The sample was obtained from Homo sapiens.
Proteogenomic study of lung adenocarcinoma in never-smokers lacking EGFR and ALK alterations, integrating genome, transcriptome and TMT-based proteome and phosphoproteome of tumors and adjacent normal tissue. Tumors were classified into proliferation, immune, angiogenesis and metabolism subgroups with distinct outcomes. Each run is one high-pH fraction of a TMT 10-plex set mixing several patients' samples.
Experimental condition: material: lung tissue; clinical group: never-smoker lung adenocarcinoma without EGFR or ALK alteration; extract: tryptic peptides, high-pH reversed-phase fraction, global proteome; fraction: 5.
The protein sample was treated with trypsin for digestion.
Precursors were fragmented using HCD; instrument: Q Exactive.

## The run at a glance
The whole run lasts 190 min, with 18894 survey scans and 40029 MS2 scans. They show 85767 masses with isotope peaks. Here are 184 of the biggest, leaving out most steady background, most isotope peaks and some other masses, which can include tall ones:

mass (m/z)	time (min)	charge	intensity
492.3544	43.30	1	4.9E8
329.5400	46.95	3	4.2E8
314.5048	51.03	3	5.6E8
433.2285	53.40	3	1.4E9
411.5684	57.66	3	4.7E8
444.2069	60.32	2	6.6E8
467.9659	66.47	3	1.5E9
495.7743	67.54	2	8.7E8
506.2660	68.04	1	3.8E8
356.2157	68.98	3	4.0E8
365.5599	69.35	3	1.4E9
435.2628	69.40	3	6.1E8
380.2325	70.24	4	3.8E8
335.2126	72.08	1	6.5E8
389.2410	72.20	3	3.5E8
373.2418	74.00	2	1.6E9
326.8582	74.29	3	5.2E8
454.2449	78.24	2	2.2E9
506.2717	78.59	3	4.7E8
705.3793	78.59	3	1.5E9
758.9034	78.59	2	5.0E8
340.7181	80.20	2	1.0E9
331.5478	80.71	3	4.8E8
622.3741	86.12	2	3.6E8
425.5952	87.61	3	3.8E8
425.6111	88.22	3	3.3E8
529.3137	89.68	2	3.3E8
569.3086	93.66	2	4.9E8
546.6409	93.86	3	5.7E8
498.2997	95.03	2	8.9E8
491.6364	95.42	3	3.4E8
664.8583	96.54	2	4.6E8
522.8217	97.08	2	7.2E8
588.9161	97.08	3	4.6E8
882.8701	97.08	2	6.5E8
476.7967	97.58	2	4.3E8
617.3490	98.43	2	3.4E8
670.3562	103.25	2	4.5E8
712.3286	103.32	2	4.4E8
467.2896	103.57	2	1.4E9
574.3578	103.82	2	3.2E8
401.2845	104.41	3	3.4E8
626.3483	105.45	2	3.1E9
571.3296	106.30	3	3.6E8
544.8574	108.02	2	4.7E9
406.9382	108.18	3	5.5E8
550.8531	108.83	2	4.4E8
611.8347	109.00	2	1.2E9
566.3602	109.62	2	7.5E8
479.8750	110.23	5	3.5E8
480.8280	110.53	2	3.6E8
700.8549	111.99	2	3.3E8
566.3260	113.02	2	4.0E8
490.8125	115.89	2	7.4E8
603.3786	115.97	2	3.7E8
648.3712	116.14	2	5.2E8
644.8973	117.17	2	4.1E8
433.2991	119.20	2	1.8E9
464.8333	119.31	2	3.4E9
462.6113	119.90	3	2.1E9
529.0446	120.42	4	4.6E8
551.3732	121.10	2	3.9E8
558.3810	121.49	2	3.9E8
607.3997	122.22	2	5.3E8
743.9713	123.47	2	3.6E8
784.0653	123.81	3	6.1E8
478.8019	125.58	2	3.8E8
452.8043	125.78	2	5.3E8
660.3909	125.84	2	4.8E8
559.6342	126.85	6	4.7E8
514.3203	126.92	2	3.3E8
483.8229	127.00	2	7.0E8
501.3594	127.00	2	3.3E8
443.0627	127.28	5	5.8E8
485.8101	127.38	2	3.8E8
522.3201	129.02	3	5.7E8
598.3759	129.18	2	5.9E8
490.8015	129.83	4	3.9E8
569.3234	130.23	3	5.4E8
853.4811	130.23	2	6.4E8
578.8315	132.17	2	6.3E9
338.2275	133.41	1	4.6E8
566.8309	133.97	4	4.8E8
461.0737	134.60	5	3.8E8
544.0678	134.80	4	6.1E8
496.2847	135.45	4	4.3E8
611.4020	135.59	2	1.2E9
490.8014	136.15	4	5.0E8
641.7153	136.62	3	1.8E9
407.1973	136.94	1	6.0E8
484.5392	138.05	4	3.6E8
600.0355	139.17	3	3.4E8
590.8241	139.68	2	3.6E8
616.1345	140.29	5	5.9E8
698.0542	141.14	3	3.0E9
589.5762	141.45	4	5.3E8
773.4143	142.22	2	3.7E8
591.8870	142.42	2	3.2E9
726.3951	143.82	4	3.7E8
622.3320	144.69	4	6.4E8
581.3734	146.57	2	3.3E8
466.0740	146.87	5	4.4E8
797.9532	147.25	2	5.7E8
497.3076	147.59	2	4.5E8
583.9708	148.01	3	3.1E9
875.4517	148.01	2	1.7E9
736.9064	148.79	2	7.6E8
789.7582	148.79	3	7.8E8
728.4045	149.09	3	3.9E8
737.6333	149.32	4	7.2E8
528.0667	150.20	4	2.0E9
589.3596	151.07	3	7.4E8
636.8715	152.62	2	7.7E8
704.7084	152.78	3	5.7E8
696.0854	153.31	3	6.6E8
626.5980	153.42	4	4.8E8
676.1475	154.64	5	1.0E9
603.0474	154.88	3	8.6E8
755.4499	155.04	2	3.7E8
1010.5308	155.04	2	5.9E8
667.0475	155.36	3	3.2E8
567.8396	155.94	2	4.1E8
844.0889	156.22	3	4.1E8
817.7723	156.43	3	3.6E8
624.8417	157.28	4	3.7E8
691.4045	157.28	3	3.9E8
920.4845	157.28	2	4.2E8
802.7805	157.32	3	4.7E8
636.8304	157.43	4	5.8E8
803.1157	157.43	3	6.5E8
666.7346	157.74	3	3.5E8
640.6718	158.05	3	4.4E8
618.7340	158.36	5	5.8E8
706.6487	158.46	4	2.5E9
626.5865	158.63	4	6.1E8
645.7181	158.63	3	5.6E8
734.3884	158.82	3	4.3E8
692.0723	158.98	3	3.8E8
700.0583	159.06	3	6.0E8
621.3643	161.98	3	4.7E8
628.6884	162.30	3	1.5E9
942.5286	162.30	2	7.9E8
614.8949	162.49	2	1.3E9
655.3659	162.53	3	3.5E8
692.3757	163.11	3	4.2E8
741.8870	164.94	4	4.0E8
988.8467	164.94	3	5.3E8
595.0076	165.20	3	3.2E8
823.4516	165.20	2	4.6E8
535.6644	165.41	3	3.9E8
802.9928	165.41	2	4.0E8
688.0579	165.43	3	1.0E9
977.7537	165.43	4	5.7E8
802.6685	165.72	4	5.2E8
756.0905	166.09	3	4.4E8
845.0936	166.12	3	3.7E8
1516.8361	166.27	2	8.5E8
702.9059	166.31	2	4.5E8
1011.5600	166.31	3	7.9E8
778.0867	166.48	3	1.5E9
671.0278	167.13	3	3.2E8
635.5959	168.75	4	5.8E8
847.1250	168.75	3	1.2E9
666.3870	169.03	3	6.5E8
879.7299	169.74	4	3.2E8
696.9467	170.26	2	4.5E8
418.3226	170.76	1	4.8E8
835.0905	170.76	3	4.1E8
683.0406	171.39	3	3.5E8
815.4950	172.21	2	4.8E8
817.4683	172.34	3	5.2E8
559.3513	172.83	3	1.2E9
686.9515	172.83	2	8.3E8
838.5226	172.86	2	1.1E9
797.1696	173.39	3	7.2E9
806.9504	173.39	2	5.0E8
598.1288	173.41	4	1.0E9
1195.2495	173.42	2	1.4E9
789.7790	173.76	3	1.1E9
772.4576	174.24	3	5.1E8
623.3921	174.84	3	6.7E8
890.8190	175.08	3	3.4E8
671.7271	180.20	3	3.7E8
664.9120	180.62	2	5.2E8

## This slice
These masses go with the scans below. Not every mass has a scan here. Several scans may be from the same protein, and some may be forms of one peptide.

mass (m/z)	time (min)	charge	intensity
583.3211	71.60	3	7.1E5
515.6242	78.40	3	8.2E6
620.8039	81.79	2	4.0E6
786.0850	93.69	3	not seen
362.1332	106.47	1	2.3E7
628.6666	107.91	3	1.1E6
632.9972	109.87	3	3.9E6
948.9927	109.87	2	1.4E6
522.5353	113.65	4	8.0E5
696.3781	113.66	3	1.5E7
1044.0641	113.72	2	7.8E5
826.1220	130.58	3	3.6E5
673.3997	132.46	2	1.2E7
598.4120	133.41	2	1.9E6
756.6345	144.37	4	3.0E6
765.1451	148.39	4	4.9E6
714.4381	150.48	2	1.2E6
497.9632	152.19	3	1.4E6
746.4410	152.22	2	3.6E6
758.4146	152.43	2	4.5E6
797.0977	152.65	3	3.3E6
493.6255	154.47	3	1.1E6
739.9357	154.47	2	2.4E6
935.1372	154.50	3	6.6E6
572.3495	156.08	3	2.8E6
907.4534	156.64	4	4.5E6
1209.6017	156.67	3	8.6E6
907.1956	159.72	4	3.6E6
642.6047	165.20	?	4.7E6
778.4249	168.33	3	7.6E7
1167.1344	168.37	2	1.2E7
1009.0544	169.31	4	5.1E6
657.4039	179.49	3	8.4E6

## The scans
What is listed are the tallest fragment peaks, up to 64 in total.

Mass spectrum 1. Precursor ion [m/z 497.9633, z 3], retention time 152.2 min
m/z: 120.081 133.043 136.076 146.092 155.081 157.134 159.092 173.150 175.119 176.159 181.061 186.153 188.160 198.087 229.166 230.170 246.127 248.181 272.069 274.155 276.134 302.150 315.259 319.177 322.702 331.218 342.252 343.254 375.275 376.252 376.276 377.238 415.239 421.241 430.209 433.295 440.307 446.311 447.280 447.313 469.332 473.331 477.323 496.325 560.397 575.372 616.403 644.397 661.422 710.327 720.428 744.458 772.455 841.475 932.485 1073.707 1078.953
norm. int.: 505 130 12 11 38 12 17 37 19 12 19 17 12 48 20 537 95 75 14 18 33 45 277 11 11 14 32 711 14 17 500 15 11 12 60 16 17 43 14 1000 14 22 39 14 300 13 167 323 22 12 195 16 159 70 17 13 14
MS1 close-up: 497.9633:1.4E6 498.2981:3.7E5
Fragment ions: [(120.081, "F immonium"), (133.043, "C(cam) immonium"), (155.081, "int(PG)"), (230.170, "whole tag"), (276.134, "int(FQ)"), (302.150, "int(PGF)"), (315.259, "a1"), (343.254, "b1"), (376.276, "y1"), (430.209, "int(PGFQ)"), (440.307, "b2"), (447.313, "y2"), (469.332, "a3"), (560.397, "y3"), (616.403, "a4"), (644.397, "b4"), (720.428, "y4"), (744.458, "a5"), (772.455, "b5"), (932.485, "b6")]
Interpretation: [TMT6plex]-IPGFQC[Carbamidomethyl]LAK[TMT6plex]
Certainty: near certain, 99%
Also possible: n/a
Protein: Serine hydrolase RBBP9 (RBBP9, O75884)

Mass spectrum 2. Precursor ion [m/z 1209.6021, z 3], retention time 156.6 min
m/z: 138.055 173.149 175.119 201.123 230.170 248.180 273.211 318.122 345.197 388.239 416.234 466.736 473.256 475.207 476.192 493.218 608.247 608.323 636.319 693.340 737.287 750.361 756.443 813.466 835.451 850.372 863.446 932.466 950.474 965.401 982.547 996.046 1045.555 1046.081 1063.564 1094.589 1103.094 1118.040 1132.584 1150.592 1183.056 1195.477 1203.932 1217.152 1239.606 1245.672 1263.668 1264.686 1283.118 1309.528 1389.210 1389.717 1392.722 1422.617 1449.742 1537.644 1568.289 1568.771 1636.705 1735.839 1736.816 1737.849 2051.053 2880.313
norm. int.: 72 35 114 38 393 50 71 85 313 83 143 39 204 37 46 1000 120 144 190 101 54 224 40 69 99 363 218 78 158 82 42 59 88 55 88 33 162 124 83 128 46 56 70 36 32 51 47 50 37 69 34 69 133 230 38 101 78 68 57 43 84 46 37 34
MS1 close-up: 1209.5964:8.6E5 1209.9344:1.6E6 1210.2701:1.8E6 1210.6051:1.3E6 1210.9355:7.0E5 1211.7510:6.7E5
Fragment ions: [(175.119, "y1"), (201.123, "int(LS)"), (230.170, "whole tag"), (318.122, "y2-NH3"), (345.197, "b1"), (388.239, "a2"), (416.234, "b2"), (473.256, "b3"), (475.207, "y4-H2O"), (476.192, "y4-NH3"), (493.218, "y4"), (608.247, "y5"), (608.323, "a4"), (636.319, "b4"), (693.340, "b5"), (737.287, "y6"), (750.361, "b6"), (756.443, "int(PSK[TMT6plex]VD)"), (835.451, "a7"), (850.372, "y7"), (863.446, "b7"), (932.466, "b8-H2O"), (950.474, "b8"), (965.401, "y8"), (996.046, "b16++"), (1045.555, "b9-H2O"), (1063.564, "b9"), (1094.589, "b18-NH3++"), (1103.094, "b18++"), (1118.040, "y18++"), (1132.584, "b10-H2O"), (1150.592, "b10"), (1203.932, "p-NH3+++"), (1245.672, "b11-H2O"), (1263.668, "b11"), (1309.528, "y11"), (1389.210, "b23++"), (1389.717, "b23++ M+1"), (1392.722, "b12"), (1422.617, "y12"), (1449.742, "b13"), (1537.644, "y13"), (1568.771, "y27-H2O++"), (1636.705, "y14")]
Interpretation: [TMT6plex]-DAGYGGLSLSIEGPSK[TMT6plex]VDINTEDLEDGTC[Carbamidomethyl]R
Certainty: near certain, 99%
Also possible: n/a
Protein: Filamin-A (FLNA, P21333)

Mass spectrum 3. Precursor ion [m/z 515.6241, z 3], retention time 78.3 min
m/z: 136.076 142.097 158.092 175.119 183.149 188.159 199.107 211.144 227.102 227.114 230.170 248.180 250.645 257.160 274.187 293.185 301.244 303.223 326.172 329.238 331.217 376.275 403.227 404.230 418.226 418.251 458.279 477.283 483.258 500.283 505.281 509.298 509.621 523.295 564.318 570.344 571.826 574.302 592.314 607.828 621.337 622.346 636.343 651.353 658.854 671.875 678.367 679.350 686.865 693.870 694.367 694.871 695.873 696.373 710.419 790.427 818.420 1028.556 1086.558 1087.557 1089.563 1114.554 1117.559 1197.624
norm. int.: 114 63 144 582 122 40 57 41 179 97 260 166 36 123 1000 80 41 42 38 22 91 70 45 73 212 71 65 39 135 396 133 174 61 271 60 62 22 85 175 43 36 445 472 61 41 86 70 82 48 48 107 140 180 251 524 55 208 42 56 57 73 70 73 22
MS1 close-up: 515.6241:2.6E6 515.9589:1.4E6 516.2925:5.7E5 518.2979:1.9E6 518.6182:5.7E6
Fragment ions: [(158.092, "y1-NH3"), (175.119, "y1"), (183.149, "int(PL-CO)"), (199.107, "int(PE-CO)"), (211.144, "int(PL)"), (227.102, "int(PE)"), (230.170, "whole tag"), (250.645, "y4++"), (257.160, "y2-NH3"), (274.187, "y2"), (303.223, "a1"), (326.172, "int(PEV)"), (331.217, "b1"), (403.227, "y3"), (418.226, "b6++"), (418.251, "b2"), (477.283, "y8++"), (483.258, "y4-NH3"), (500.283, "y4"), (505.281, "b3"), (509.621, "p-H2O+++"), (523.295, "b8++"), (564.318, "a4"), (571.826, "b9++"), (574.302, "b4-H2O"), (592.314, "b4"), (607.828, "y11++"), (636.343, "b10++"), (651.353, "a5"), (679.350, "b5"), (710.419, "y6"), (818.420, "b6-NH3"), (1028.556, "b8-NH3"), (1197.624, "y11-NH3")]
Interpretation: [TMT6plex]-TSSSSRPLPEVR
Certainty: near certain, 99%
Also possible: n/a
Protein: SH3 and PX domain-containing protein 2B (SH3PXD2B, A1X283)

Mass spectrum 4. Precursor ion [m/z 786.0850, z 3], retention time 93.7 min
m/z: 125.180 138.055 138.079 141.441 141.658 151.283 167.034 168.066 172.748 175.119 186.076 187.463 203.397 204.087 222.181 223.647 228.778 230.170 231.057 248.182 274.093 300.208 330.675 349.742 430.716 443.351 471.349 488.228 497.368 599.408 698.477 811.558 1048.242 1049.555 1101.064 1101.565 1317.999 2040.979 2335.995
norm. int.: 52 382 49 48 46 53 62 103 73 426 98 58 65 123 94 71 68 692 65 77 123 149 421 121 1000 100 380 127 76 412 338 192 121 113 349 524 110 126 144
Fragment ions: [(175.119, "y1"), (230.170, "whole tag"), (300.208, "b3++"), (330.675, "y5++"), (349.742, "b4++"), (430.716, "y7++"), (443.351, "a2"), (471.349, "b2"), (488.228, "y8++"), (599.408, "b3"), (698.477, "b4"), (811.558, "b5")]
Interpretation: K[TMT6plex]IQVLQQQADDAEERAER
Certainty: very likely, 85%
Also possible: n/a
Protein: Isoform 2 of Tropomyosin alpha-3 chain (TPM3, P06753-2) (or a close relative)

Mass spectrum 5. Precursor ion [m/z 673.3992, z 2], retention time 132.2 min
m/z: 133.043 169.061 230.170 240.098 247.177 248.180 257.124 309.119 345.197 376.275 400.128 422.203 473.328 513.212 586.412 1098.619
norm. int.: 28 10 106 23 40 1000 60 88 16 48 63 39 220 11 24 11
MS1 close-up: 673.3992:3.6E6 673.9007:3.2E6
Fragment ions: no ion series assigned
Interpretation: no confident match

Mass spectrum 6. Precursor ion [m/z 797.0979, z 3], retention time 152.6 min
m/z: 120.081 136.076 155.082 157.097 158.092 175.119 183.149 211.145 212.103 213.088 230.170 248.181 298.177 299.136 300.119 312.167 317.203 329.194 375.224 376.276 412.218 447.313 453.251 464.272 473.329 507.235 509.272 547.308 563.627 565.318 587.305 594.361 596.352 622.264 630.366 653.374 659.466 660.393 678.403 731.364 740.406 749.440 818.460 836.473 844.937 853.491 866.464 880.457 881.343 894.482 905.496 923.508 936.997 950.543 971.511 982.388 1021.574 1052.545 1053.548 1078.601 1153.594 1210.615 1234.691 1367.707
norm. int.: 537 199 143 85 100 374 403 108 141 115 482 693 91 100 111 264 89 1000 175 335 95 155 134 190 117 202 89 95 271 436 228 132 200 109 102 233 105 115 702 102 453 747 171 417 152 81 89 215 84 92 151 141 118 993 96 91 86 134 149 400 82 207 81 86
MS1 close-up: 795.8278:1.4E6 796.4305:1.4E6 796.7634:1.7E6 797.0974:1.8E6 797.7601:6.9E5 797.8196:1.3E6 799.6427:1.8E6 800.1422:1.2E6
Fragment ions: [(120.081, "F immonium"), (155.082, "int(GP)"), (157.097, "int(GV)"), (158.092, "y1-NH3"), (175.119, "y1"), (183.149, "int(PI-CO)"), (211.145, "int(PI)"), (212.103, "int(GPG)"), (230.170, "whole tag"), (298.177, "int(PIS)"), (299.136, "int(SGPG)"), (312.167, "y3-NH3"), (317.203, "b1"), (329.194, "y3"), (464.272, "b2"), (509.272, "int(PISGPG)"), (547.308, "b3-H2O"), (565.318, "b3"), (596.352, "y6"), (653.374, "y7"), (660.393, "b4-H2O"), (678.403, "b4"), (740.406, "y8"), (749.440, "b5"), (818.460, "b6-H2O"), (836.473, "b6"), (853.491, "y9"), (905.496, "b7-H2O"), (923.508, "b7"), (950.543, "y10"), (1021.574, "y11"), (1052.545, "b8"), (1053.548, "b8 M+1"), (1078.601, "y12"), (1153.594, "b9"), (1210.615, "b10"), (1234.691, "y14")]
Interpretation: [TMT6plex]-SFTLASSETGVGAPISGPGIPGR via the M+2 peak
Certainty: near certain, 99%
Also possible: n/a
Protein: Chitinase-3-like protein 1 (CHI3L1, P36222)

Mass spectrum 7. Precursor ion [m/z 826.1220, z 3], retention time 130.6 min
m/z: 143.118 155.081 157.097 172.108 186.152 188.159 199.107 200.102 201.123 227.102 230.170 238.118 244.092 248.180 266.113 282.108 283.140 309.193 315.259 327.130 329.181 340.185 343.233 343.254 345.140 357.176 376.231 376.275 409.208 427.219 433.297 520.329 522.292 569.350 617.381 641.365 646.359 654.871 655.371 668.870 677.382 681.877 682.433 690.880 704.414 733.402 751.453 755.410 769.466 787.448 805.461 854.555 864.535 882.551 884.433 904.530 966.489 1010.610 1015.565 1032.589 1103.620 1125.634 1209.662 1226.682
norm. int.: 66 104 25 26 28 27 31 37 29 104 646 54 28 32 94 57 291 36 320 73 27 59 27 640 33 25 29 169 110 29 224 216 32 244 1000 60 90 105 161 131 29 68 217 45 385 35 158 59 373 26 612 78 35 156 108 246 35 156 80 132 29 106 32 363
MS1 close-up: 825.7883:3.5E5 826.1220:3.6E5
Fragment ions: [(172.108, "int(AQ-CO)"), (199.107, "int(PE-CO)"), (200.102, "int(AQ)"), (201.123, "int(IS)"), (227.102, "int(PE)"), (230.170, "whole tag"), (244.092, "int(QD)"), (309.193, "y4++"), (315.259, "a1"), (329.181, "int(SIQ)"), (340.185, "int(PEI)"), (343.254, "b1"), (357.176, "int(IQD)"), (376.275, "y1"), (427.219, "int(PEIS)"), (433.297, "y2"), (520.329, "y3"), (569.350, "b3"), (617.381, "y4"), (682.433, "b4"), (704.414, "y5"), (751.453, "b5-H2O"), (769.466, "b5"), (787.448, "y6-H2O"), (805.461, "y6"), (854.555, "a6"), (864.535, "b6-H2O"), (882.551, "b6"), (904.530, "y7"), (1010.610, "b7"), (1015.565, "y8-NH3"), (1032.589, "y8"), (1103.620, "y9"), (1125.634, "b8")]
Interpretation: [TMT6plex]-IPEISIQDM[Oxidation]TAQVTSPSGK[TMT6plex]
Certainty: very likely, 90%
Also possible: n/a
Protein: Filamin-A (FLNA, P21333)

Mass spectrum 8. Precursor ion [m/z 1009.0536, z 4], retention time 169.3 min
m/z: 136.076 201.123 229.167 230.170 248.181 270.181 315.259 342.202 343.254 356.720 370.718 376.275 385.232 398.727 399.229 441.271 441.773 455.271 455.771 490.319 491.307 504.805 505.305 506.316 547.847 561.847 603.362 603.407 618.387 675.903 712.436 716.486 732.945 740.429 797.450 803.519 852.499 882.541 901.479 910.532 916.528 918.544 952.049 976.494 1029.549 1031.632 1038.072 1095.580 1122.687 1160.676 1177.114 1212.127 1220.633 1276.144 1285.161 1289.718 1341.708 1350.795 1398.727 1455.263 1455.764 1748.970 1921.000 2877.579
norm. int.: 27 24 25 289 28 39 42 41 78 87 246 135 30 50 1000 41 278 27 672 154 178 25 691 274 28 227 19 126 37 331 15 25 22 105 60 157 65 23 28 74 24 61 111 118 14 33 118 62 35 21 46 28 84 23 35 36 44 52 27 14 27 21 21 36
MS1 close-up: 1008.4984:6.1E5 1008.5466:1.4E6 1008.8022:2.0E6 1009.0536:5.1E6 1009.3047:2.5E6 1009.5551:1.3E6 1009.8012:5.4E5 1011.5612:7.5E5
Fragment ions: [(136.076, "Y immonium"), (201.123, "int(SI)"), (230.170, "whole tag"), (270.181, "int(GLV)"), (315.259, "a1"), (342.202, "int(LLD)"), (343.254, "b1"), (370.718, "b4++"), (376.275, "y1"), (399.229, "b5++"), (441.271, "int(VLLD)"), (455.771, "b6++"), (490.319, "y2"), (505.305, "b7++"), (506.316, "b2"), (561.847, "b8++"), (603.407, "y3"), (618.387, "b9++"), (675.903, "b10++"), (712.436, "a4"), (716.486, "y4"), (740.429, "b4"), (797.450, "b5"), (803.519, "y5"), (852.499, "y11++"), (882.541, "a6"), (910.532, "b6"), (916.528, "y12++"), (918.544, "y6"), (952.049, "y13++"), (1029.549, "y15-NH3++"), (1031.632, "y7"), (1038.072, "y15++"), (1095.580, "y16++"), (1122.687, "b8"), (1160.676, "y8"), (1177.114, "y17++"), (1212.127, "y18-NH3++"), (1220.633, "y18++"), (1276.144, "y19-NH3++"), (1289.718, "y9"), (1350.795, "b10"), (1398.727, "y21++"), (1455.263, "y22++"), (1455.764, "y22++ M+1")]
Interpretation: [TMT6plex]-IYPHGLVLLDLQSYDGDAQGK[TMT6plex]EEIDSILNK[TMT6plex] via the M+2 peak
Certainty: very likely, 90%
Also possible: [TMT6plex]-IYPHGLVLLDLQ[Deamidated]SYDGDAQGK[TMT6plex]EEIDSILNK[TMT6plex] via the M+1 peak (long shot, 5%)
Protein: Spermine synthase (SMS, P52788)

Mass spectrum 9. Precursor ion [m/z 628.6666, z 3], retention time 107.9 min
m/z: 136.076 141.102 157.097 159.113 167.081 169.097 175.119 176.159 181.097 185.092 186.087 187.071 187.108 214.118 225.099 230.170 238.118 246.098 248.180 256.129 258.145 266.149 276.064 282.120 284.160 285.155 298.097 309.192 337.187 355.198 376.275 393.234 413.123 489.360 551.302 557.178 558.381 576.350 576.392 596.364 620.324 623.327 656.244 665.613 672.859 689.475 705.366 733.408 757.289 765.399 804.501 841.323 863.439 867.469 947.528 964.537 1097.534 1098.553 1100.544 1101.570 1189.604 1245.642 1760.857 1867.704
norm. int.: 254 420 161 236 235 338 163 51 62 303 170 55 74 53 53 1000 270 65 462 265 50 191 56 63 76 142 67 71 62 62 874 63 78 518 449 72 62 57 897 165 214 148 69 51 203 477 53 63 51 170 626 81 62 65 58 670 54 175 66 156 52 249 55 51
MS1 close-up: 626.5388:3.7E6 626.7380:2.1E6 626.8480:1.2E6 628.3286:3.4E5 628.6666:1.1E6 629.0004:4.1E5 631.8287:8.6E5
Fragment ions: [(141.102, "a2"), (157.097, "int(VG)"), (159.113, "int(SV-CO)"), (167.081, "int(PS-H2O)"), (169.097, "b2"), (185.092, "int(PS)"), (186.087, "int(AN)"), (187.108, "int(SV)"), (214.118, "int(NV)"), (225.099, "int(SH)"), (230.170, "whole tag"), (238.118, "b3-H2O"), (256.129, "b3"), (258.145, "int(SVA)"), (266.149, "int(PSV-H2O)"), (276.064, "int(C[Carbamidomethyl]D)"), (282.120, "int(GSH)"), (284.160, "int(PSV)"), (285.155, "int(VAN)"), (298.097, "int(HC[Carbamidomethyl])"), (337.187, "b4-H2O"), (355.198, "b4"), (376.275, "y1"), (413.123, "int(HC[Carbamidomethyl]D)"), (489.360, "y2"), (551.302, "y7++"), (558.381, "y3-H2O"), (576.392, "y3"), (623.327, "y9++"), (672.859, "y10++"), (689.475, "y4"), (765.399, "y12++"), (804.501, "y5"), (964.537, "y6"), (1245.642, "y9")]
Interpretation: APSVANVGSHC[Carbamidomethyl]DLSLK[TMT6plex]
Certainty: near certain, 99%
Also possible: n/a
Protein: Filamin-A (FLNA, P21333)

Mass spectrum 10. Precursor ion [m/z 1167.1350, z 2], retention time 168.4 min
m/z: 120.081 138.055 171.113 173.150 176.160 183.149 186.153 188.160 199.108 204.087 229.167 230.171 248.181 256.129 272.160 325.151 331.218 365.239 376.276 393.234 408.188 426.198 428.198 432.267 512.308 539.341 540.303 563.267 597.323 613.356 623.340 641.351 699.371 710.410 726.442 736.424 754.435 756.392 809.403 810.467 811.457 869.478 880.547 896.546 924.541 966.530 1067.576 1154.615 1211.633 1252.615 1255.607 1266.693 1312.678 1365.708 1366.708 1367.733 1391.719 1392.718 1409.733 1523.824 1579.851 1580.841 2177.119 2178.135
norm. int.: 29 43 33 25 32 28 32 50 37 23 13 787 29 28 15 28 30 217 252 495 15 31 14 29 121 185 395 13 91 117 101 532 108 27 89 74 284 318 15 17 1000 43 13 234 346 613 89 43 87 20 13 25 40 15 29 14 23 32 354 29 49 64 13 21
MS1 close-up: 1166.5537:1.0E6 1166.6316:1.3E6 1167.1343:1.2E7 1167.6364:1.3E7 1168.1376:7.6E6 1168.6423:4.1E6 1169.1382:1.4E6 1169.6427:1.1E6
Fragment ions: [(120.081, "F immonium"), (171.113, "int(LG)"), (199.108, "int(PT)"), (230.171, "whole tag"), (256.129, "int(PTG)"), (272.160, "int(TLG)"), (365.239, "a1"), (376.276, "y1"), (393.234, "b1"), (428.198, "int(PLGC[Carbamidomethyl])"), (512.308, "a2"), (539.341, "y2"), (540.303, "b2"), (613.356, "a3"), (623.340, "b3-H2O"), (641.351, "b3"), (699.371, "y3"), (726.442, "a4"), (736.424, "b4-H2O"), (754.435, "b4"), (756.392, "y4"), (811.457, "b5"), (869.478, "y5"), (896.546, "a6"), (924.541, "b6"), (966.530, "y6"), (1067.576, "y7"), (1154.615, "y8"), (1211.633, "y9"), (1266.693, "b10"), (1312.678, "y10"), (1367.733, "b11"), (1391.719, "y11-H2O"), (1392.718, "y11-NH3"), (1409.733, "y11"), (1579.851, "y13"), (1580.841, "y13 M+1")]
Interpretation: [TMT6plex]-YFTLGLPTGSTPLGC[Carbamidomethyl]YK[TMT6plex]
Certainty: near certain, 99%
Also possible: n/a
Protein: Glucosamine-6-phosphate deaminase 1 (GNPDA1, P46926) (or a close relative)

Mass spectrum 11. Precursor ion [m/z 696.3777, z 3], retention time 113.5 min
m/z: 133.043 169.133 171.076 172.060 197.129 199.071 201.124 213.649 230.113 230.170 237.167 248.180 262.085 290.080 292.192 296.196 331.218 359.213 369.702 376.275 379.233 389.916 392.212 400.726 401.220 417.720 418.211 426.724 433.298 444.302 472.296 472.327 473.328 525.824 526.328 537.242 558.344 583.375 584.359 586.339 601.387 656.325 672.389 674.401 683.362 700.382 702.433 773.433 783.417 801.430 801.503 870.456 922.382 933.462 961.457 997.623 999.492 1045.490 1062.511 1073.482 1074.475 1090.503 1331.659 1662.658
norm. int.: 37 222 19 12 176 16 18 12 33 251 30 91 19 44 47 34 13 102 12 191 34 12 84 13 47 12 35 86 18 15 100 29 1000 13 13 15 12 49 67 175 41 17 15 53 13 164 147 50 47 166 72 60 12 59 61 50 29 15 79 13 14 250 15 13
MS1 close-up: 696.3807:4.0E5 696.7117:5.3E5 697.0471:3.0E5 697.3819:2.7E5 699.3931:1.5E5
Fragment ions: [(133.043, "C(cam) immonium"), (169.133, "int(PV-CO)"), (197.129, "int(PV)"), (201.124, "int(VT)"), (230.113, "int(TQ)"), (230.170, "whole tag"), (237.167, "y2++"), (262.085, "int(TC[Carbamidomethyl])"), (290.080, "int(C[Carbamidomethyl]E)"), (296.196, "int(PVV)"), (331.218, "a1"), (359.213, "b1"), (376.275, "y1"), (444.302, "a2"), (472.296, "b2"), (473.328, "y2"), (558.344, "a3"), (583.375, "y3-H2O"), (584.359, "y3-NH3"), (586.339, "b3"), (601.387, "y3"), (672.389, "a4"), (683.362, "b4-NH3"), (700.382, "b4"), (702.433, "y4"), (773.433, "a5"), (783.417, "b5-H2O"), (801.430, "b5"), (801.503, "y5"), (933.462, "a6"), (961.457, "b6"), (997.623, "y7"), (1062.511, "a7"), (1073.482, "b7-NH3"), (1090.503, "b7")]
Interpretation: [TMT6plex]-ELNNTC[Carbamidomethyl]EPVVTQPK[TMT6plex]
Certainty: near certain, 99%
Also possible: n/a
Protein: Heat shock protein 105 kDa (HSPH1, Q92598)

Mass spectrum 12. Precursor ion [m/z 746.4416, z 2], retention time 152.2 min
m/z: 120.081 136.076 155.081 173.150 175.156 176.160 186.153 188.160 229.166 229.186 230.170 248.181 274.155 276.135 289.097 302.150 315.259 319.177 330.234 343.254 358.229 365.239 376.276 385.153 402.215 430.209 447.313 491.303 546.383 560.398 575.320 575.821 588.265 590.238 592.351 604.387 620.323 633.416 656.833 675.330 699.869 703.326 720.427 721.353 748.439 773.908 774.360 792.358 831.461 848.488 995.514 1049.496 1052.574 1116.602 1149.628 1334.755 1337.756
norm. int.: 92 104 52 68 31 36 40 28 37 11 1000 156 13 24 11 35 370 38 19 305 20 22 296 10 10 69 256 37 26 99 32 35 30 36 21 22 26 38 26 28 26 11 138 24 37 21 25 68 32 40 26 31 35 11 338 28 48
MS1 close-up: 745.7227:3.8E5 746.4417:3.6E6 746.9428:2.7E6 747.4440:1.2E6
The same neutral mass as scan 1, in a different charge state and at about the same time. Shared peaks include that scan's b1, y1, y2, y3 and y4.
Fragment ions: [(120.081, "F immonium"), (155.081, "int(PG)"), (230.170, "whole tag"), (276.135, "int(FQ)"), (289.097, "int(QC[Carbamidomethyl])"), (302.150, "int(PGF)"), (315.259, "a1"), (343.254, "b1"), (376.276, "y1"), (430.209, "int(PGFQ)"), (447.313, "y2"), (560.398, "y3"), (575.320, "y8++"), (575.821, "y8++ M+1"), (590.238, "int(PGFQC[Carbamidomethyl])"), (703.326, "int(PGFQC[Carbamidomethyl]L)"), (720.427, "y4"), (831.461, "y5-NH3"), (848.488, "y5"), (1052.574, "y7"), (1116.602, "b8"), (1149.628, "y8")]
Interpretation: [TMT6plex]-IPGFQC[Carbamidomethyl]LAK[TMT6plex]
Certainty: near certain, 99%
Also possible: n/a
Protein: Serine hydrolase RBBP9 (RBBP9, O75884)

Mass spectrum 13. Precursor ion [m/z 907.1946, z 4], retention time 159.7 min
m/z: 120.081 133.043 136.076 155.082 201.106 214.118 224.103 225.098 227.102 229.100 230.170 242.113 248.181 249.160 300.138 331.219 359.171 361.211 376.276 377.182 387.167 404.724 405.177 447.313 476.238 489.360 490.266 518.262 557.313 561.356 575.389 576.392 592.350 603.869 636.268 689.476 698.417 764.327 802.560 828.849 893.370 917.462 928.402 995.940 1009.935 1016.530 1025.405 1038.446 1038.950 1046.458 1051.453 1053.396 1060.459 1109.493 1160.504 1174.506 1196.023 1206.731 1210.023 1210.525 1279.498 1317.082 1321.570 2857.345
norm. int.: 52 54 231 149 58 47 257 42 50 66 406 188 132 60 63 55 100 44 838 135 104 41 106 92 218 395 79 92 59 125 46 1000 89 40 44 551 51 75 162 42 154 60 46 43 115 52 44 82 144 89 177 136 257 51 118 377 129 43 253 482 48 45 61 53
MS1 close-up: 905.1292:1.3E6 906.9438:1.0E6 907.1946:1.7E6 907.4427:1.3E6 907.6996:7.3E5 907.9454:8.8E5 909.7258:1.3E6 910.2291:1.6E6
Fragment ions: [(133.043, "C(cam) immonium"), (136.076, "Y immonium"), (155.082, "int(PG)"), (201.106, "int(PM-CO)"), (224.103, "int(PGS-H2O)"), (227.102, "int(PE)"), (229.100, "int(PM)"), (230.170, "whole tag"), (242.113, "int(PGS)"), (300.138, "int(PMA)"), (361.211, "b1"), (376.276, "y1"), (405.177, "int(PGSY)"), (476.238, "b2"), (489.360, "y2"), (518.262, "int(PGSYL)"), (576.392, "y3"), (603.869, "y9++"), (636.268, "b3"), (689.476, "y4"), (764.327, "b4"), (802.560, "y5"), (893.370, "b5"), (928.402, "b13++"), (1009.935, "b14++"), (1025.405, "a6"), (1051.453, "b15-H2O++"), (1053.396, "b6"), (1060.459, "b15++"), (1174.506, "b17++"), (1206.731, "y9"), (1210.023, "b18++"), (1210.525, "b18++ M+1"), (1279.498, "b8"), (1321.570, "b21-H2O++")]
Interpretation: [TMT6plex]-MDC[Carbamidomethyl]QEC[Carbamidomethyl]PEGYRVTYTPMAPGSYLISIK[TMT6plex] via the M+1 peak
Certainty: near certain, 99%
Also possible: n/a
Protein: Filamin-A (FLNA, P21333)

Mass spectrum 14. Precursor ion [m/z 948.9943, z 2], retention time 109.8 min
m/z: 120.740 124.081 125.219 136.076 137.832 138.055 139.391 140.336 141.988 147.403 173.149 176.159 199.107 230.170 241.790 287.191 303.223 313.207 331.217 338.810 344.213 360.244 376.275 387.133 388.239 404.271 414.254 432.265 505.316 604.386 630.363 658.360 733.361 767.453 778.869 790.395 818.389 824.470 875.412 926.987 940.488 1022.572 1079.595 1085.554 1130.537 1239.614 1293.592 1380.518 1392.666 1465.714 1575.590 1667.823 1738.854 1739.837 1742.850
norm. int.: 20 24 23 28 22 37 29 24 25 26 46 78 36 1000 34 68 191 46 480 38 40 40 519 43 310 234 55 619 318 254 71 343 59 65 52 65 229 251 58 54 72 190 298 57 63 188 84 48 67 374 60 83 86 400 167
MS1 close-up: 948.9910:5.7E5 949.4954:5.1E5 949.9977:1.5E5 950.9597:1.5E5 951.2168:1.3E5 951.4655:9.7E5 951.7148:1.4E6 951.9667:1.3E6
Fragment ions: [(136.076, "Y immonium"), (199.107, "int(TP)"), (230.170, "whole tag"), (303.223, "a1"), (331.217, "b1"), (376.275, "y1"), (387.133, "int(PEC[Carbamidomethyl])"), (404.271, "a2"), (414.254, "b2-H2O"), (432.265, "b2"), (505.316, "y2"), (604.386, "y3"), (630.363, "a4"), (658.360, "b4"), (733.361, "y11++"), (767.453, "y4"), (790.395, "a5"), (818.389, "b5"), (824.470, "y5"), (875.412, "b6"), (1022.572, "y7"), (1079.595, "y8"), (1130.537, "b9"), (1239.614, "y9"), (1293.592, "b10"), (1392.666, "b11"), (1465.714, "y11")]
Interpretation: [TMT6plex]-TTPEC[Carbamidomethyl]GPTGYVEK[TMT6plex]
Certainty: near certain, 99%
Also possible: n/a
Protein: Protein JTB (JTB, O76095)

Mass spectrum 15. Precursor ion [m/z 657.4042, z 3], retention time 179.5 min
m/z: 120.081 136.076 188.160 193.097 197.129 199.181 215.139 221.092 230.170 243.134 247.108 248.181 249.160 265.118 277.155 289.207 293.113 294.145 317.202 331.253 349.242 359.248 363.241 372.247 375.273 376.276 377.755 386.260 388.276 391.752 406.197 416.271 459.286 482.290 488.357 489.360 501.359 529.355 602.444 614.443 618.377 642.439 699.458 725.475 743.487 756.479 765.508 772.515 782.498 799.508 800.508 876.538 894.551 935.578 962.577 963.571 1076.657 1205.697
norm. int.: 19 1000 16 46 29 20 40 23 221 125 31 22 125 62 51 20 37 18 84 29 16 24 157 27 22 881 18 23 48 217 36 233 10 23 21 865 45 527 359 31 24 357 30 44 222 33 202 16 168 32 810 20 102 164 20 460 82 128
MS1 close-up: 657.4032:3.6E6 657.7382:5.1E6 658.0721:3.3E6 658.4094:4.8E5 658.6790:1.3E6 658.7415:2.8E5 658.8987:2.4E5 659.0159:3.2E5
Fragment ions: [(136.076, "Y immonium"), (193.097, "int(GY-CO)"), (197.129, "int(LT-H2O)"), (215.139, "int(LT)"), (221.092, "int(GY)"), (230.170, "whole tag"), (243.134, "int(LE)"), (249.160, "int(YL-CO)"), (265.118, "int(EY-CO)"), (277.155, "int(YL)"), (289.207, "a1"), (293.113, "int(EY)"), (317.202, "b1"), (359.248, "y1-NH3"), (376.276, "y1"), (388.276, "a2"), (406.197, "int(YLE)"), (416.271, "b2"), (489.360, "y2"), (501.359, "a3"), (529.355, "b3"), (602.444, "y3"), (614.443, "a4"), (642.439, "b4"), (725.475, "b5-H2O"), (743.487, "b5"), (765.508, "y4"), (772.515, "a6"), (782.498, "b6-H2O"), (800.508, "b6"), (876.538, "y5-H2O"), (894.551, "y5"), (935.578, "a7"), (963.571, "b7"), (1076.657, "b8"), (1205.697, "b9")]
Interpretation: [TMT6plex]-SVLLTGYLEYLIK[TMT6plex]
Certainty: near certain, 99%
Also possible: n/a
Protein: Kynureninase (KYNU, Q16719)

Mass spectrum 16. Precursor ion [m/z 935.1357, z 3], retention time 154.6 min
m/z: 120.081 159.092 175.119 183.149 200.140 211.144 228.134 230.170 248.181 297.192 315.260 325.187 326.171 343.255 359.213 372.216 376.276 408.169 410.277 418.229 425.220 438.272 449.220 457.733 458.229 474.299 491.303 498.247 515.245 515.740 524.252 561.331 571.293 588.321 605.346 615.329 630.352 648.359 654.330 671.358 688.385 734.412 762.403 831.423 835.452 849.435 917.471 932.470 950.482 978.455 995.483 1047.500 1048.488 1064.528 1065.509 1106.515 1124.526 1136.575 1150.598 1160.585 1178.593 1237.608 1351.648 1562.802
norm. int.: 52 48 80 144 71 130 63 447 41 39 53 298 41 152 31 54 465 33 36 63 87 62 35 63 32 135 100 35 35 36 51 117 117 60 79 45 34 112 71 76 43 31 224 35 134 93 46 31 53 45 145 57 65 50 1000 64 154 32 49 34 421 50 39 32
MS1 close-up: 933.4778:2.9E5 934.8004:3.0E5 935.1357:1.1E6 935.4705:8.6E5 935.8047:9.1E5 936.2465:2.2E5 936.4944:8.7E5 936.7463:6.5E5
Fragment ions: [(120.081, "F immonium"), (183.149, "int(LP-CO)"), (200.140, "int(LN-CO)"), (211.144, "int(LP)"), (228.134, "int(LN)"), (230.170, "whole tag"), (315.260, "a1"), (325.187, "int(PLN)"), (326.171, "int(DLP)"), (343.255, "b1"), (376.276, "y1"), (438.272, "int(LPLN)"), (474.299, "b2"), (491.303, "y2"), (561.331, "b3"), (588.321, "y3-NH3"), (605.346, "y3"), (630.352, "b4-H2O"), (648.359, "b4"), (688.385, "y4-CH4SO"), (734.412, "a5"), (762.403, "b5"), (831.423, "b6-H2O"), (835.452, "y5-CH4SO"), (849.435, "b6"), (932.470, "b7-H2O"), (950.482, "b7"), (995.483, "y6-CH4SO"), (1047.500, "b8-H2O"), (1048.488, "b8-NH3"), (1065.509, "b8"), (1124.526, "y7-CH4SO"), (1150.598, "a9"), (1160.585, "b9-H2O"), (1178.593, "b9"), (1237.608, "y8-CH4SO"), (1351.648, "y9-CH4SO")]
Interpretation: [TMT6plex]-LMSSNSTDLPLNIEC[Carbamidomethyl]FM[Oxidation]NDK[TMT6plex]
Certainty: very likely, 90%
Also possible: n/a
Protein: Heat shock protein 105 kDa (HSPH1, Q92598)

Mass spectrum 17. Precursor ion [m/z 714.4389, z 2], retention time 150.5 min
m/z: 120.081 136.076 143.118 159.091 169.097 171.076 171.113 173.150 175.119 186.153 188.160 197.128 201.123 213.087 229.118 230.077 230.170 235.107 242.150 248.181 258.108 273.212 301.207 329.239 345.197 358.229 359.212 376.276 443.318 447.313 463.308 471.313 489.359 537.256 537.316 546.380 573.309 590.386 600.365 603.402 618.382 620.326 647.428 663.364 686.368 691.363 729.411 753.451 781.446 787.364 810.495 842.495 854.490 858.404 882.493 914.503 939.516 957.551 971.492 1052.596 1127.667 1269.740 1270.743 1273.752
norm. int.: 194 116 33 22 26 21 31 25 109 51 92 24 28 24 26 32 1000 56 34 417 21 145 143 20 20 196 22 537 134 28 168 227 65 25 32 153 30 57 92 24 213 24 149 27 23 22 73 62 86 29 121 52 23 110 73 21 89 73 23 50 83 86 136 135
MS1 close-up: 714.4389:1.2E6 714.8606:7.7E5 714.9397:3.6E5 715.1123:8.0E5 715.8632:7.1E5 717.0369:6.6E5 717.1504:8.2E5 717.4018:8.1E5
Fragment ions: [(120.081, "F immonium"), (136.076, "Y immonium"), (143.118, "int(GL-CO)"), (171.113, "int(GL)"), (230.170, "whole tag"), (273.212, "a1"), (301.207, "b1"), (358.229, "b2"), (376.276, "y1"), (443.318, "a3"), (471.313, "b3"), (489.359, "y2"), (546.380, "y3"), (590.386, "a4"), (600.365, "b4-H2O"), (618.382, "b4"), (647.428, "y4"), (753.451, "a5"), (781.446, "b5"), (810.495, "y5"), (882.493, "b6"), (939.516, "b7"), (1052.596, "b8"), (1127.667, "y8")]
Interpretation: [TMT6plex]-AGLFYTGIK[TMT6plex]
Certainty: near certain, 99%
Also possible: n/a
Protein: Baculoviral IAP repeat-containing protein 1 (NAIP, Q13075)

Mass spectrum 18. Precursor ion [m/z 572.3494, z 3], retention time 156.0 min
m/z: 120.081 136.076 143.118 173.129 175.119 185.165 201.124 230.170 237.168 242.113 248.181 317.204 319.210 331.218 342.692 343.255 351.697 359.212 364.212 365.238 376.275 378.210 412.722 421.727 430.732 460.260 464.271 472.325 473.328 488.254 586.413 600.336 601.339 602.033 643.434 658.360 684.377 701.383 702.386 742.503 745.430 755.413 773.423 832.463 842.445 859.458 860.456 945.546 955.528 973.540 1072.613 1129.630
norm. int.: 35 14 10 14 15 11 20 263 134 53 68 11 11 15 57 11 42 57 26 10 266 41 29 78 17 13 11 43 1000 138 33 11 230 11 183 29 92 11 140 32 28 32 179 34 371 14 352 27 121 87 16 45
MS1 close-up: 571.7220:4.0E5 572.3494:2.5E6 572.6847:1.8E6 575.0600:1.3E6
Fragment ions: [(173.129, "int(SL-CO)"), (201.124, "int(SL)"), (230.170, "whole tag"), (237.168, "y2++"), (331.218, "a1"), (359.212, "b1"), (376.275, "y1"), (460.260, "a2"), (473.328, "y2"), (488.254, "b2"), (586.413, "y3"), (601.339, "b3"), (643.434, "y4"), (684.377, "b4-H2O"), (702.386, "b4"), (742.503, "y5"), (745.430, "a5"), (755.413, "b5-H2O"), (773.423, "b5"), (832.463, "a6"), (842.445, "b6-H2O"), (860.456, "b6"), (945.546, "a7"), (955.528, "b7-H2O"), (973.540, "b7"), (1072.613, "b8"), (1129.630, "b9")]
Interpretation: [TMT6plex]-EELTASLVGLPK[TMT6plex]
Certainty: near certain, 99%
Also possible: n/a
Protein: A-kinase anchor protein 11 (AKAP11, Q9UKA4)

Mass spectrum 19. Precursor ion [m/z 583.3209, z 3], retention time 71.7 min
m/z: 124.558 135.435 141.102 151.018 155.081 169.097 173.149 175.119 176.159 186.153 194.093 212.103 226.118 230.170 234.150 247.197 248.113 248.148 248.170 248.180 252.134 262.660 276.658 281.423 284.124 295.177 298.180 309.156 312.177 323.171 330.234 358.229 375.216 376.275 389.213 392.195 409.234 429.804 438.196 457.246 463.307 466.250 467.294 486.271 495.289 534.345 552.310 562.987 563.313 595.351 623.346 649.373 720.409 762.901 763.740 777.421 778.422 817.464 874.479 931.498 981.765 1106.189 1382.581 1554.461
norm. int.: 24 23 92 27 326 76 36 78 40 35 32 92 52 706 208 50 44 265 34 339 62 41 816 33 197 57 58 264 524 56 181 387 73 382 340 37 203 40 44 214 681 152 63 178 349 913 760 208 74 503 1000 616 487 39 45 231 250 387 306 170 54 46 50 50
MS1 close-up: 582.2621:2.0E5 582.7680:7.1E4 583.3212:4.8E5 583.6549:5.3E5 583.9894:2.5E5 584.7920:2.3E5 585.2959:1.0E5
Fragment ions: [(141.102, "int(AP-CO)"), (155.081, "int(PG)"), (169.097, "int(AP)"), (212.103, "int(GPG)"), (226.118, "int(GAP)"), (230.170, "whole tag"), (248.148, "b2++"), (252.134, "int(PGP)"), (276.658, "b3++"), (284.124, "int(PAD)"), (309.156, "int(PGPG)"), (312.177, "b4++"), (323.171, "int(APGP)"), (330.234, "a1"), (358.229, "b1"), (376.275, "y1"), (389.213, "b6++"), (409.234, "y6++"), (438.196, "int(PGPAD)"), (457.246, "b8-H2O++"), (463.307, "y2"), (466.250, "b8++"), (467.294, "a2"), (486.271, "y8++"), (495.289, "b2"), (534.345, "y3"), (552.310, "b3"), (563.313, "y10++"), (595.351, "a4"), (623.346, "b4"), (649.373, "y4"), (777.421, "b6"), (817.464, "y6"), (874.479, "b7"), (931.498, "b8")]
Interpretation: [TMT6plex]-QHGAPGPGPADASK[TMT6plex]
Certainty: near certain, 99%
Also possible: n/a
Protein: Filamin-A (FLNA, P21333)

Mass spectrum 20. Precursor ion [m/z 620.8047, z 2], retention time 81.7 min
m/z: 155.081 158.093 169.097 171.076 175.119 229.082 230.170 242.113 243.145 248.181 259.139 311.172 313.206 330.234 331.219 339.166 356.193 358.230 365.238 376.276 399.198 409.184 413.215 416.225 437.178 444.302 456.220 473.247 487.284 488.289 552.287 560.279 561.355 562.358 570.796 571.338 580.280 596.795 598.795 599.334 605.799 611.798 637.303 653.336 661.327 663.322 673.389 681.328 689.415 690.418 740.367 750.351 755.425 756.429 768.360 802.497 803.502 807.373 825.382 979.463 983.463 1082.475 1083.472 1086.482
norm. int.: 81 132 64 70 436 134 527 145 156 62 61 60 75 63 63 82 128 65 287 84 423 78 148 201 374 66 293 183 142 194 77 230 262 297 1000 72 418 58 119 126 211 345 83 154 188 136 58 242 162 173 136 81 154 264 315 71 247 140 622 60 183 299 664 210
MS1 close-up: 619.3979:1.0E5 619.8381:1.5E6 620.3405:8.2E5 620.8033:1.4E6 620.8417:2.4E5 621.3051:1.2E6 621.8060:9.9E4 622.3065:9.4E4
Fragment ions: no ion series assigned
Interpretation: no peptide assigned

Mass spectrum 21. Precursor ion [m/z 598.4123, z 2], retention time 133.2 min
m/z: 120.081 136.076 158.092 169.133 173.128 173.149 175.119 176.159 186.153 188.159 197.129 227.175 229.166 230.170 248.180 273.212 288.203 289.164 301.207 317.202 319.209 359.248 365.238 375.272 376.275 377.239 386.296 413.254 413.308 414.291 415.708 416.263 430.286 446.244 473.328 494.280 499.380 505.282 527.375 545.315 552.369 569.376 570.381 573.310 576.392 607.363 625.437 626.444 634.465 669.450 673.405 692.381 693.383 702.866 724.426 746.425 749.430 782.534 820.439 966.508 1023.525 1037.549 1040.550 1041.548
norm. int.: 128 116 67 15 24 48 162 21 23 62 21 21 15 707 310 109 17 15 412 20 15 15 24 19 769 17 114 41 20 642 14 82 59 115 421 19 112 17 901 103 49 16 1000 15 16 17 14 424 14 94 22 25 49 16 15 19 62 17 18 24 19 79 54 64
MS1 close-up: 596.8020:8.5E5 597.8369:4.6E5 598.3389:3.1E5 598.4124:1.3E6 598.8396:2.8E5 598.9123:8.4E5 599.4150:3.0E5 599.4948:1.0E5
Fragment ions: [(169.133, "int(VP-CO)"), (197.129, "int(VP)"), (227.175, "int(LL)"), (230.170, "whole tag"), (273.212, "a1"), (301.207, "b1"), (359.248, "y1-NH3"), (376.275, "y1"), (386.296, "a2"), (414.291, "b2"), (473.328, "y2"), (499.380, "a3"), (527.375, "b3"), (552.369, "y3-H2O"), (570.381, "y3"), (626.444, "b4"), (669.450, "y4"), (782.534, "y5")]
Interpretation: [TMT6plex]-ALLVPPK[TMT6plex]
Certainty: near certain, 99%
Also possible: n/a
Protein: SH3 and PX domain-containing protein 2B (SH3PXD2B, A1X283)
Looks chimeric with: [TMT6plex]-TDVFQSLR/2 at m/z 597.84, with y1 175.119, y2 288.203, b2 446.244, b3 545.315, b4 692.381, y6 749.430, b5 820.439

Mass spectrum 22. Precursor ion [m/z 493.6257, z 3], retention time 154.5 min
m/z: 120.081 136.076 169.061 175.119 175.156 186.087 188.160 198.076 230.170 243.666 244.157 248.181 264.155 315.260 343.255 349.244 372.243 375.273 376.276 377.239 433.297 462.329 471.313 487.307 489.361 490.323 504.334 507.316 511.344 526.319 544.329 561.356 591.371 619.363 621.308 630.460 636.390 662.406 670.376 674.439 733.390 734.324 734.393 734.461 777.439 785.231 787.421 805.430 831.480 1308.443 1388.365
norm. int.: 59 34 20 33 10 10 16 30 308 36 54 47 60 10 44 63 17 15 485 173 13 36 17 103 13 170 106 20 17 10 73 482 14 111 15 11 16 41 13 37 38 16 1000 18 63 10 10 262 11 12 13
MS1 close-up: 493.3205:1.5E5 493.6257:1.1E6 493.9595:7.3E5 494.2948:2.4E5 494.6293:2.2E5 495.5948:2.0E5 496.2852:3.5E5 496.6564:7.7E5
Fragment ions: [(120.081, "F immonium"), (186.087, "int(GQ)"), (230.170, "whole tag"), (244.157, "y2-NH3++"), (349.244, "a1"), (376.276, "y1"), (377.239, "b1"), (462.329, "a2"), (487.307, "y2-NH3"), (490.323, "b2"), (504.334, "y2"), (544.329, "y3-NH3"), (561.356, "y3"), (591.371, "a3"), (619.363, "b3"), (674.439, "y4"), (734.393, "b4"), (777.439, "a5"), (787.421, "b5-H2O"), (805.430, "b5")]
Interpretation: [TMT6plex]-FLEDALGQK[TMT6plex]
Certainty: near certain, 99%
Also possible: n/a
Protein: Rho family-interacting cell polarization regulator 1 (RIPOR1, Q6ZS17)

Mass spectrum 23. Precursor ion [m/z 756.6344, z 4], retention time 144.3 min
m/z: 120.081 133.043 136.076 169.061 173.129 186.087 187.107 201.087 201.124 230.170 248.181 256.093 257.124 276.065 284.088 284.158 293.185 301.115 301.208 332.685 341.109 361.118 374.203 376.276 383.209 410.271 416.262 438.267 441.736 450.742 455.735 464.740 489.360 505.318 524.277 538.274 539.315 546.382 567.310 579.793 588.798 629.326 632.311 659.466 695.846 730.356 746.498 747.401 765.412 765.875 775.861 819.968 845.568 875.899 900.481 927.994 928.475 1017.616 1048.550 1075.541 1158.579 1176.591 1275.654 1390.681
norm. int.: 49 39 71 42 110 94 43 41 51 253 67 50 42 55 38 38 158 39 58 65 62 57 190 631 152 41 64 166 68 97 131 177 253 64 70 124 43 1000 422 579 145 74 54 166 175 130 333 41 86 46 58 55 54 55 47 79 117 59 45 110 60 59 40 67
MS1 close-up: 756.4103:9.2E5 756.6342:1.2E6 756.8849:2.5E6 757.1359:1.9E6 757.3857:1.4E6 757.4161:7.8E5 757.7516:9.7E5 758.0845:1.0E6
Fragment ions: [(120.081, "F immonium"), (133.043, "C(cam) immonium"), (136.076, "Y immonium"), (173.129, "int(TV-CO)"), (186.087, "int(GQ)"), (187.107, "int(VS)"), (201.087, "int(AE)"), (201.124, "int(TV)"), (230.170, "whole tag"), (257.124, "int(AGQ)"), (276.065, "int(DC[Carbamidomethyl])"), (284.158, "b3++"), (301.115, "int(QGD)"), (301.208, "b1"), (332.685, "b4++"), (361.118, "int(C[Carbamidomethyl]AE)"), (374.203, "b5-H2O++"), (376.276, "y1"), (383.209, "b5++"), (410.271, "a2"), (438.267, "b2"), (455.735, "b6-H2O++"), (464.740, "b6++"), (489.360, "y2"), (538.274, "b7++"), (539.315, "a3"), (546.382, "y3"), (567.310, "b3"), (579.793, "b8-H2O++"), (588.798, "b8++"), (629.326, "b9-H2O++"), (659.466, "y4"), (695.846, "b10++"), (746.498, "y5"), (747.401, "b5-H2O"), (765.412, "b5"), (775.861, "b11++"), (845.568, "y6"), (875.899, "b13++"), (900.481, "a6"), (928.475, "b6"), (1017.616, "y8"), (1075.541, "b7"), (1158.579, "b8-H2O"), (1176.591, "b8"), (1275.654, "b9"), (1390.681, "b10")]
Interpretation: [TMT6plex]-AHEPTYFTVDC[Carbamidomethyl]AEAGQGDVSIGIK[TMT6plex]
Certainty: near certain, 99%
Also possible: n/a
Protein: Filamin-A (FLNA, P21333)

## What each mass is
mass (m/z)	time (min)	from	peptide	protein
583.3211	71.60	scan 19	[TMT6plex]-QHGAPGPGPADASK[TMT6plex]	FLNA
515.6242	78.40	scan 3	[TMT6plex]-TSSSSRPLPEVR	SH3PXD2B
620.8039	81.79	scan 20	unknown	-
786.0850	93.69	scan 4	K[TMT6plex]IQVLQQQADDAEERAER	TPM3 (or a close relative)
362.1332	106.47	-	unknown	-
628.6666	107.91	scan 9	APSVANVGSHC[Carbamidomethyl]DLSLK[TMT6plex]	FLNA
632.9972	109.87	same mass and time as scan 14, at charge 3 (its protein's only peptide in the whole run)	[TMT6plex]-TTPEC[Carbamidomethyl]GPTGYVEK[TMT6plex]	JTB (rests on one peptide)
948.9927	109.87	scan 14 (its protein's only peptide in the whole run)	[TMT6plex]-TTPEC[Carbamidomethyl]GPTGYVEK[TMT6plex]	JTB (rests on one peptide)
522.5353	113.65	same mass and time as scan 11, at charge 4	[TMT6plex]-ELNNTC[Carbamidomethyl]EPVVTQPK[TMT6plex]	HSPH1
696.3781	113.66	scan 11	[TMT6plex]-ELNNTC[Carbamidomethyl]EPVVTQPK[TMT6plex]	HSPH1
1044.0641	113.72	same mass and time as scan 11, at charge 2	[TMT6plex]-ELNNTC[Carbamidomethyl]EPVVTQPK[TMT6plex]	HSPH1
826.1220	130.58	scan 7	[TMT6plex]-IPEISIQDM[Oxidation]TAQVTSPSGK[TMT6plex]	FLNA
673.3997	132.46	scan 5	unknown	-
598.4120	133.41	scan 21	[TMT6plex]-ALLVPPK[TMT6plex]	SH3PXD2B
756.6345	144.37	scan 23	[TMT6plex]-AHEPTYFTVDC[Carbamidomethyl]AEAGQGDVSIGIK[TMT6plex]	FLNA
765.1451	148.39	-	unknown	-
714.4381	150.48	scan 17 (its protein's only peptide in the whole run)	[TMT6plex]-AGLFYTGIK[TMT6plex]	NAIP (rests on one peptide)
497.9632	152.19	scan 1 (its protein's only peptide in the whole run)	[TMT6plex]-IPGFQC[Carbamidomethyl]LAK[TMT6plex]	RBBP9 (rests on one peptide)
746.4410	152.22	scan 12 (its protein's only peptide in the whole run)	[TMT6plex]-IPGFQC[Carbamidomethyl]LAK[TMT6plex]	RBBP9 (rests on one peptide)
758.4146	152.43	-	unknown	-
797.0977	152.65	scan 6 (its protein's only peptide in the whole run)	[TMT6plex]-SFTLASSETGVGAPISGPGIPGR via the M+2 peak	CHI3L1 (rests on one peptide)
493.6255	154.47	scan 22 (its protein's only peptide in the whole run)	[TMT6plex]-FLEDALGQK[TMT6plex]	RIPOR1 (rests on one peptide)
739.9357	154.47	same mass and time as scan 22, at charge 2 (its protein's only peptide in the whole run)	[TMT6plex]-FLEDALGQK[TMT6plex]	RIPOR1 (rests on one peptide)
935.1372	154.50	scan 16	[TMT6plex]-LMSSNSTDLPLNIEC[Carbamidomethyl]FM[Oxidation]NDK[TMT6plex]	HSPH1
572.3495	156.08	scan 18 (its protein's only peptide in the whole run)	[TMT6plex]-EELTASLVGLPK[TMT6plex]	AKAP11 (rests on one peptide)
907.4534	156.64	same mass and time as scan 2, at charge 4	[TMT6plex]-DAGYGGLSLSIEGPSK[TMT6plex]VDINTEDLEDGTC[Carbamidomethyl]R	FLNA
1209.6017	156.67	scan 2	[TMT6plex]-DAGYGGLSLSIEGPSK[TMT6plex]VDINTEDLEDGTC[Carbamidomethyl]R	FLNA
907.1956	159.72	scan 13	[TMT6plex]-MDC[Carbamidomethyl]QEC[Carbamidomethyl]PEGYRVTYTPMAPGSYLISIK[TMT6plex] via the M+1 peak	FLNA
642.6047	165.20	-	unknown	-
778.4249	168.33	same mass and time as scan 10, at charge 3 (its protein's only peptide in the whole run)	[TMT6plex]-YFTLGLPTGSTPLGC[Carbamidomethyl]YK[TMT6plex]	GNPDA1 (or a close relative) (rests on one peptide)
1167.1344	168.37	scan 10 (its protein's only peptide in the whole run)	[TMT6plex]-YFTLGLPTGSTPLGC[Carbamidomethyl]YK[TMT6plex]	GNPDA1 (or a close relative) (rests on one peptide)
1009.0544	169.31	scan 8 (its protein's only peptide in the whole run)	[TMT6plex]-IYPHGLVLLDLQSYDGDAQGK[TMT6plex]EEIDSILNK[TMT6plex] via the M+2 peak	SMS (rests on one peptide)
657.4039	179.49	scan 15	[TMT6plex]-SVLLTGYLEYLIK[TMT6plex]	KYNU

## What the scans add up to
- Scans 2, 7, 9, 13, 19 and 23: 6 peptides of Filamin-A (FLNA, P21333). These scans cover residues 786-809, 2074-2103, 2150-2184, 2474-2500 and 2546-2559 of its 2647 residues.
- Scans 3 and 21: 2 peptides of SH3 and PX domain-containing protein 2B (SH3PXD2B, A1X283). These scans cover residues 768-779 and 797-803 of its 911 residues.
- Scans 11 and 16: 2 peptides of Heat shock protein 105 kDa (HSPH1, Q92598). These scans cover residues 276-295 and 791-804 of its 858 residues.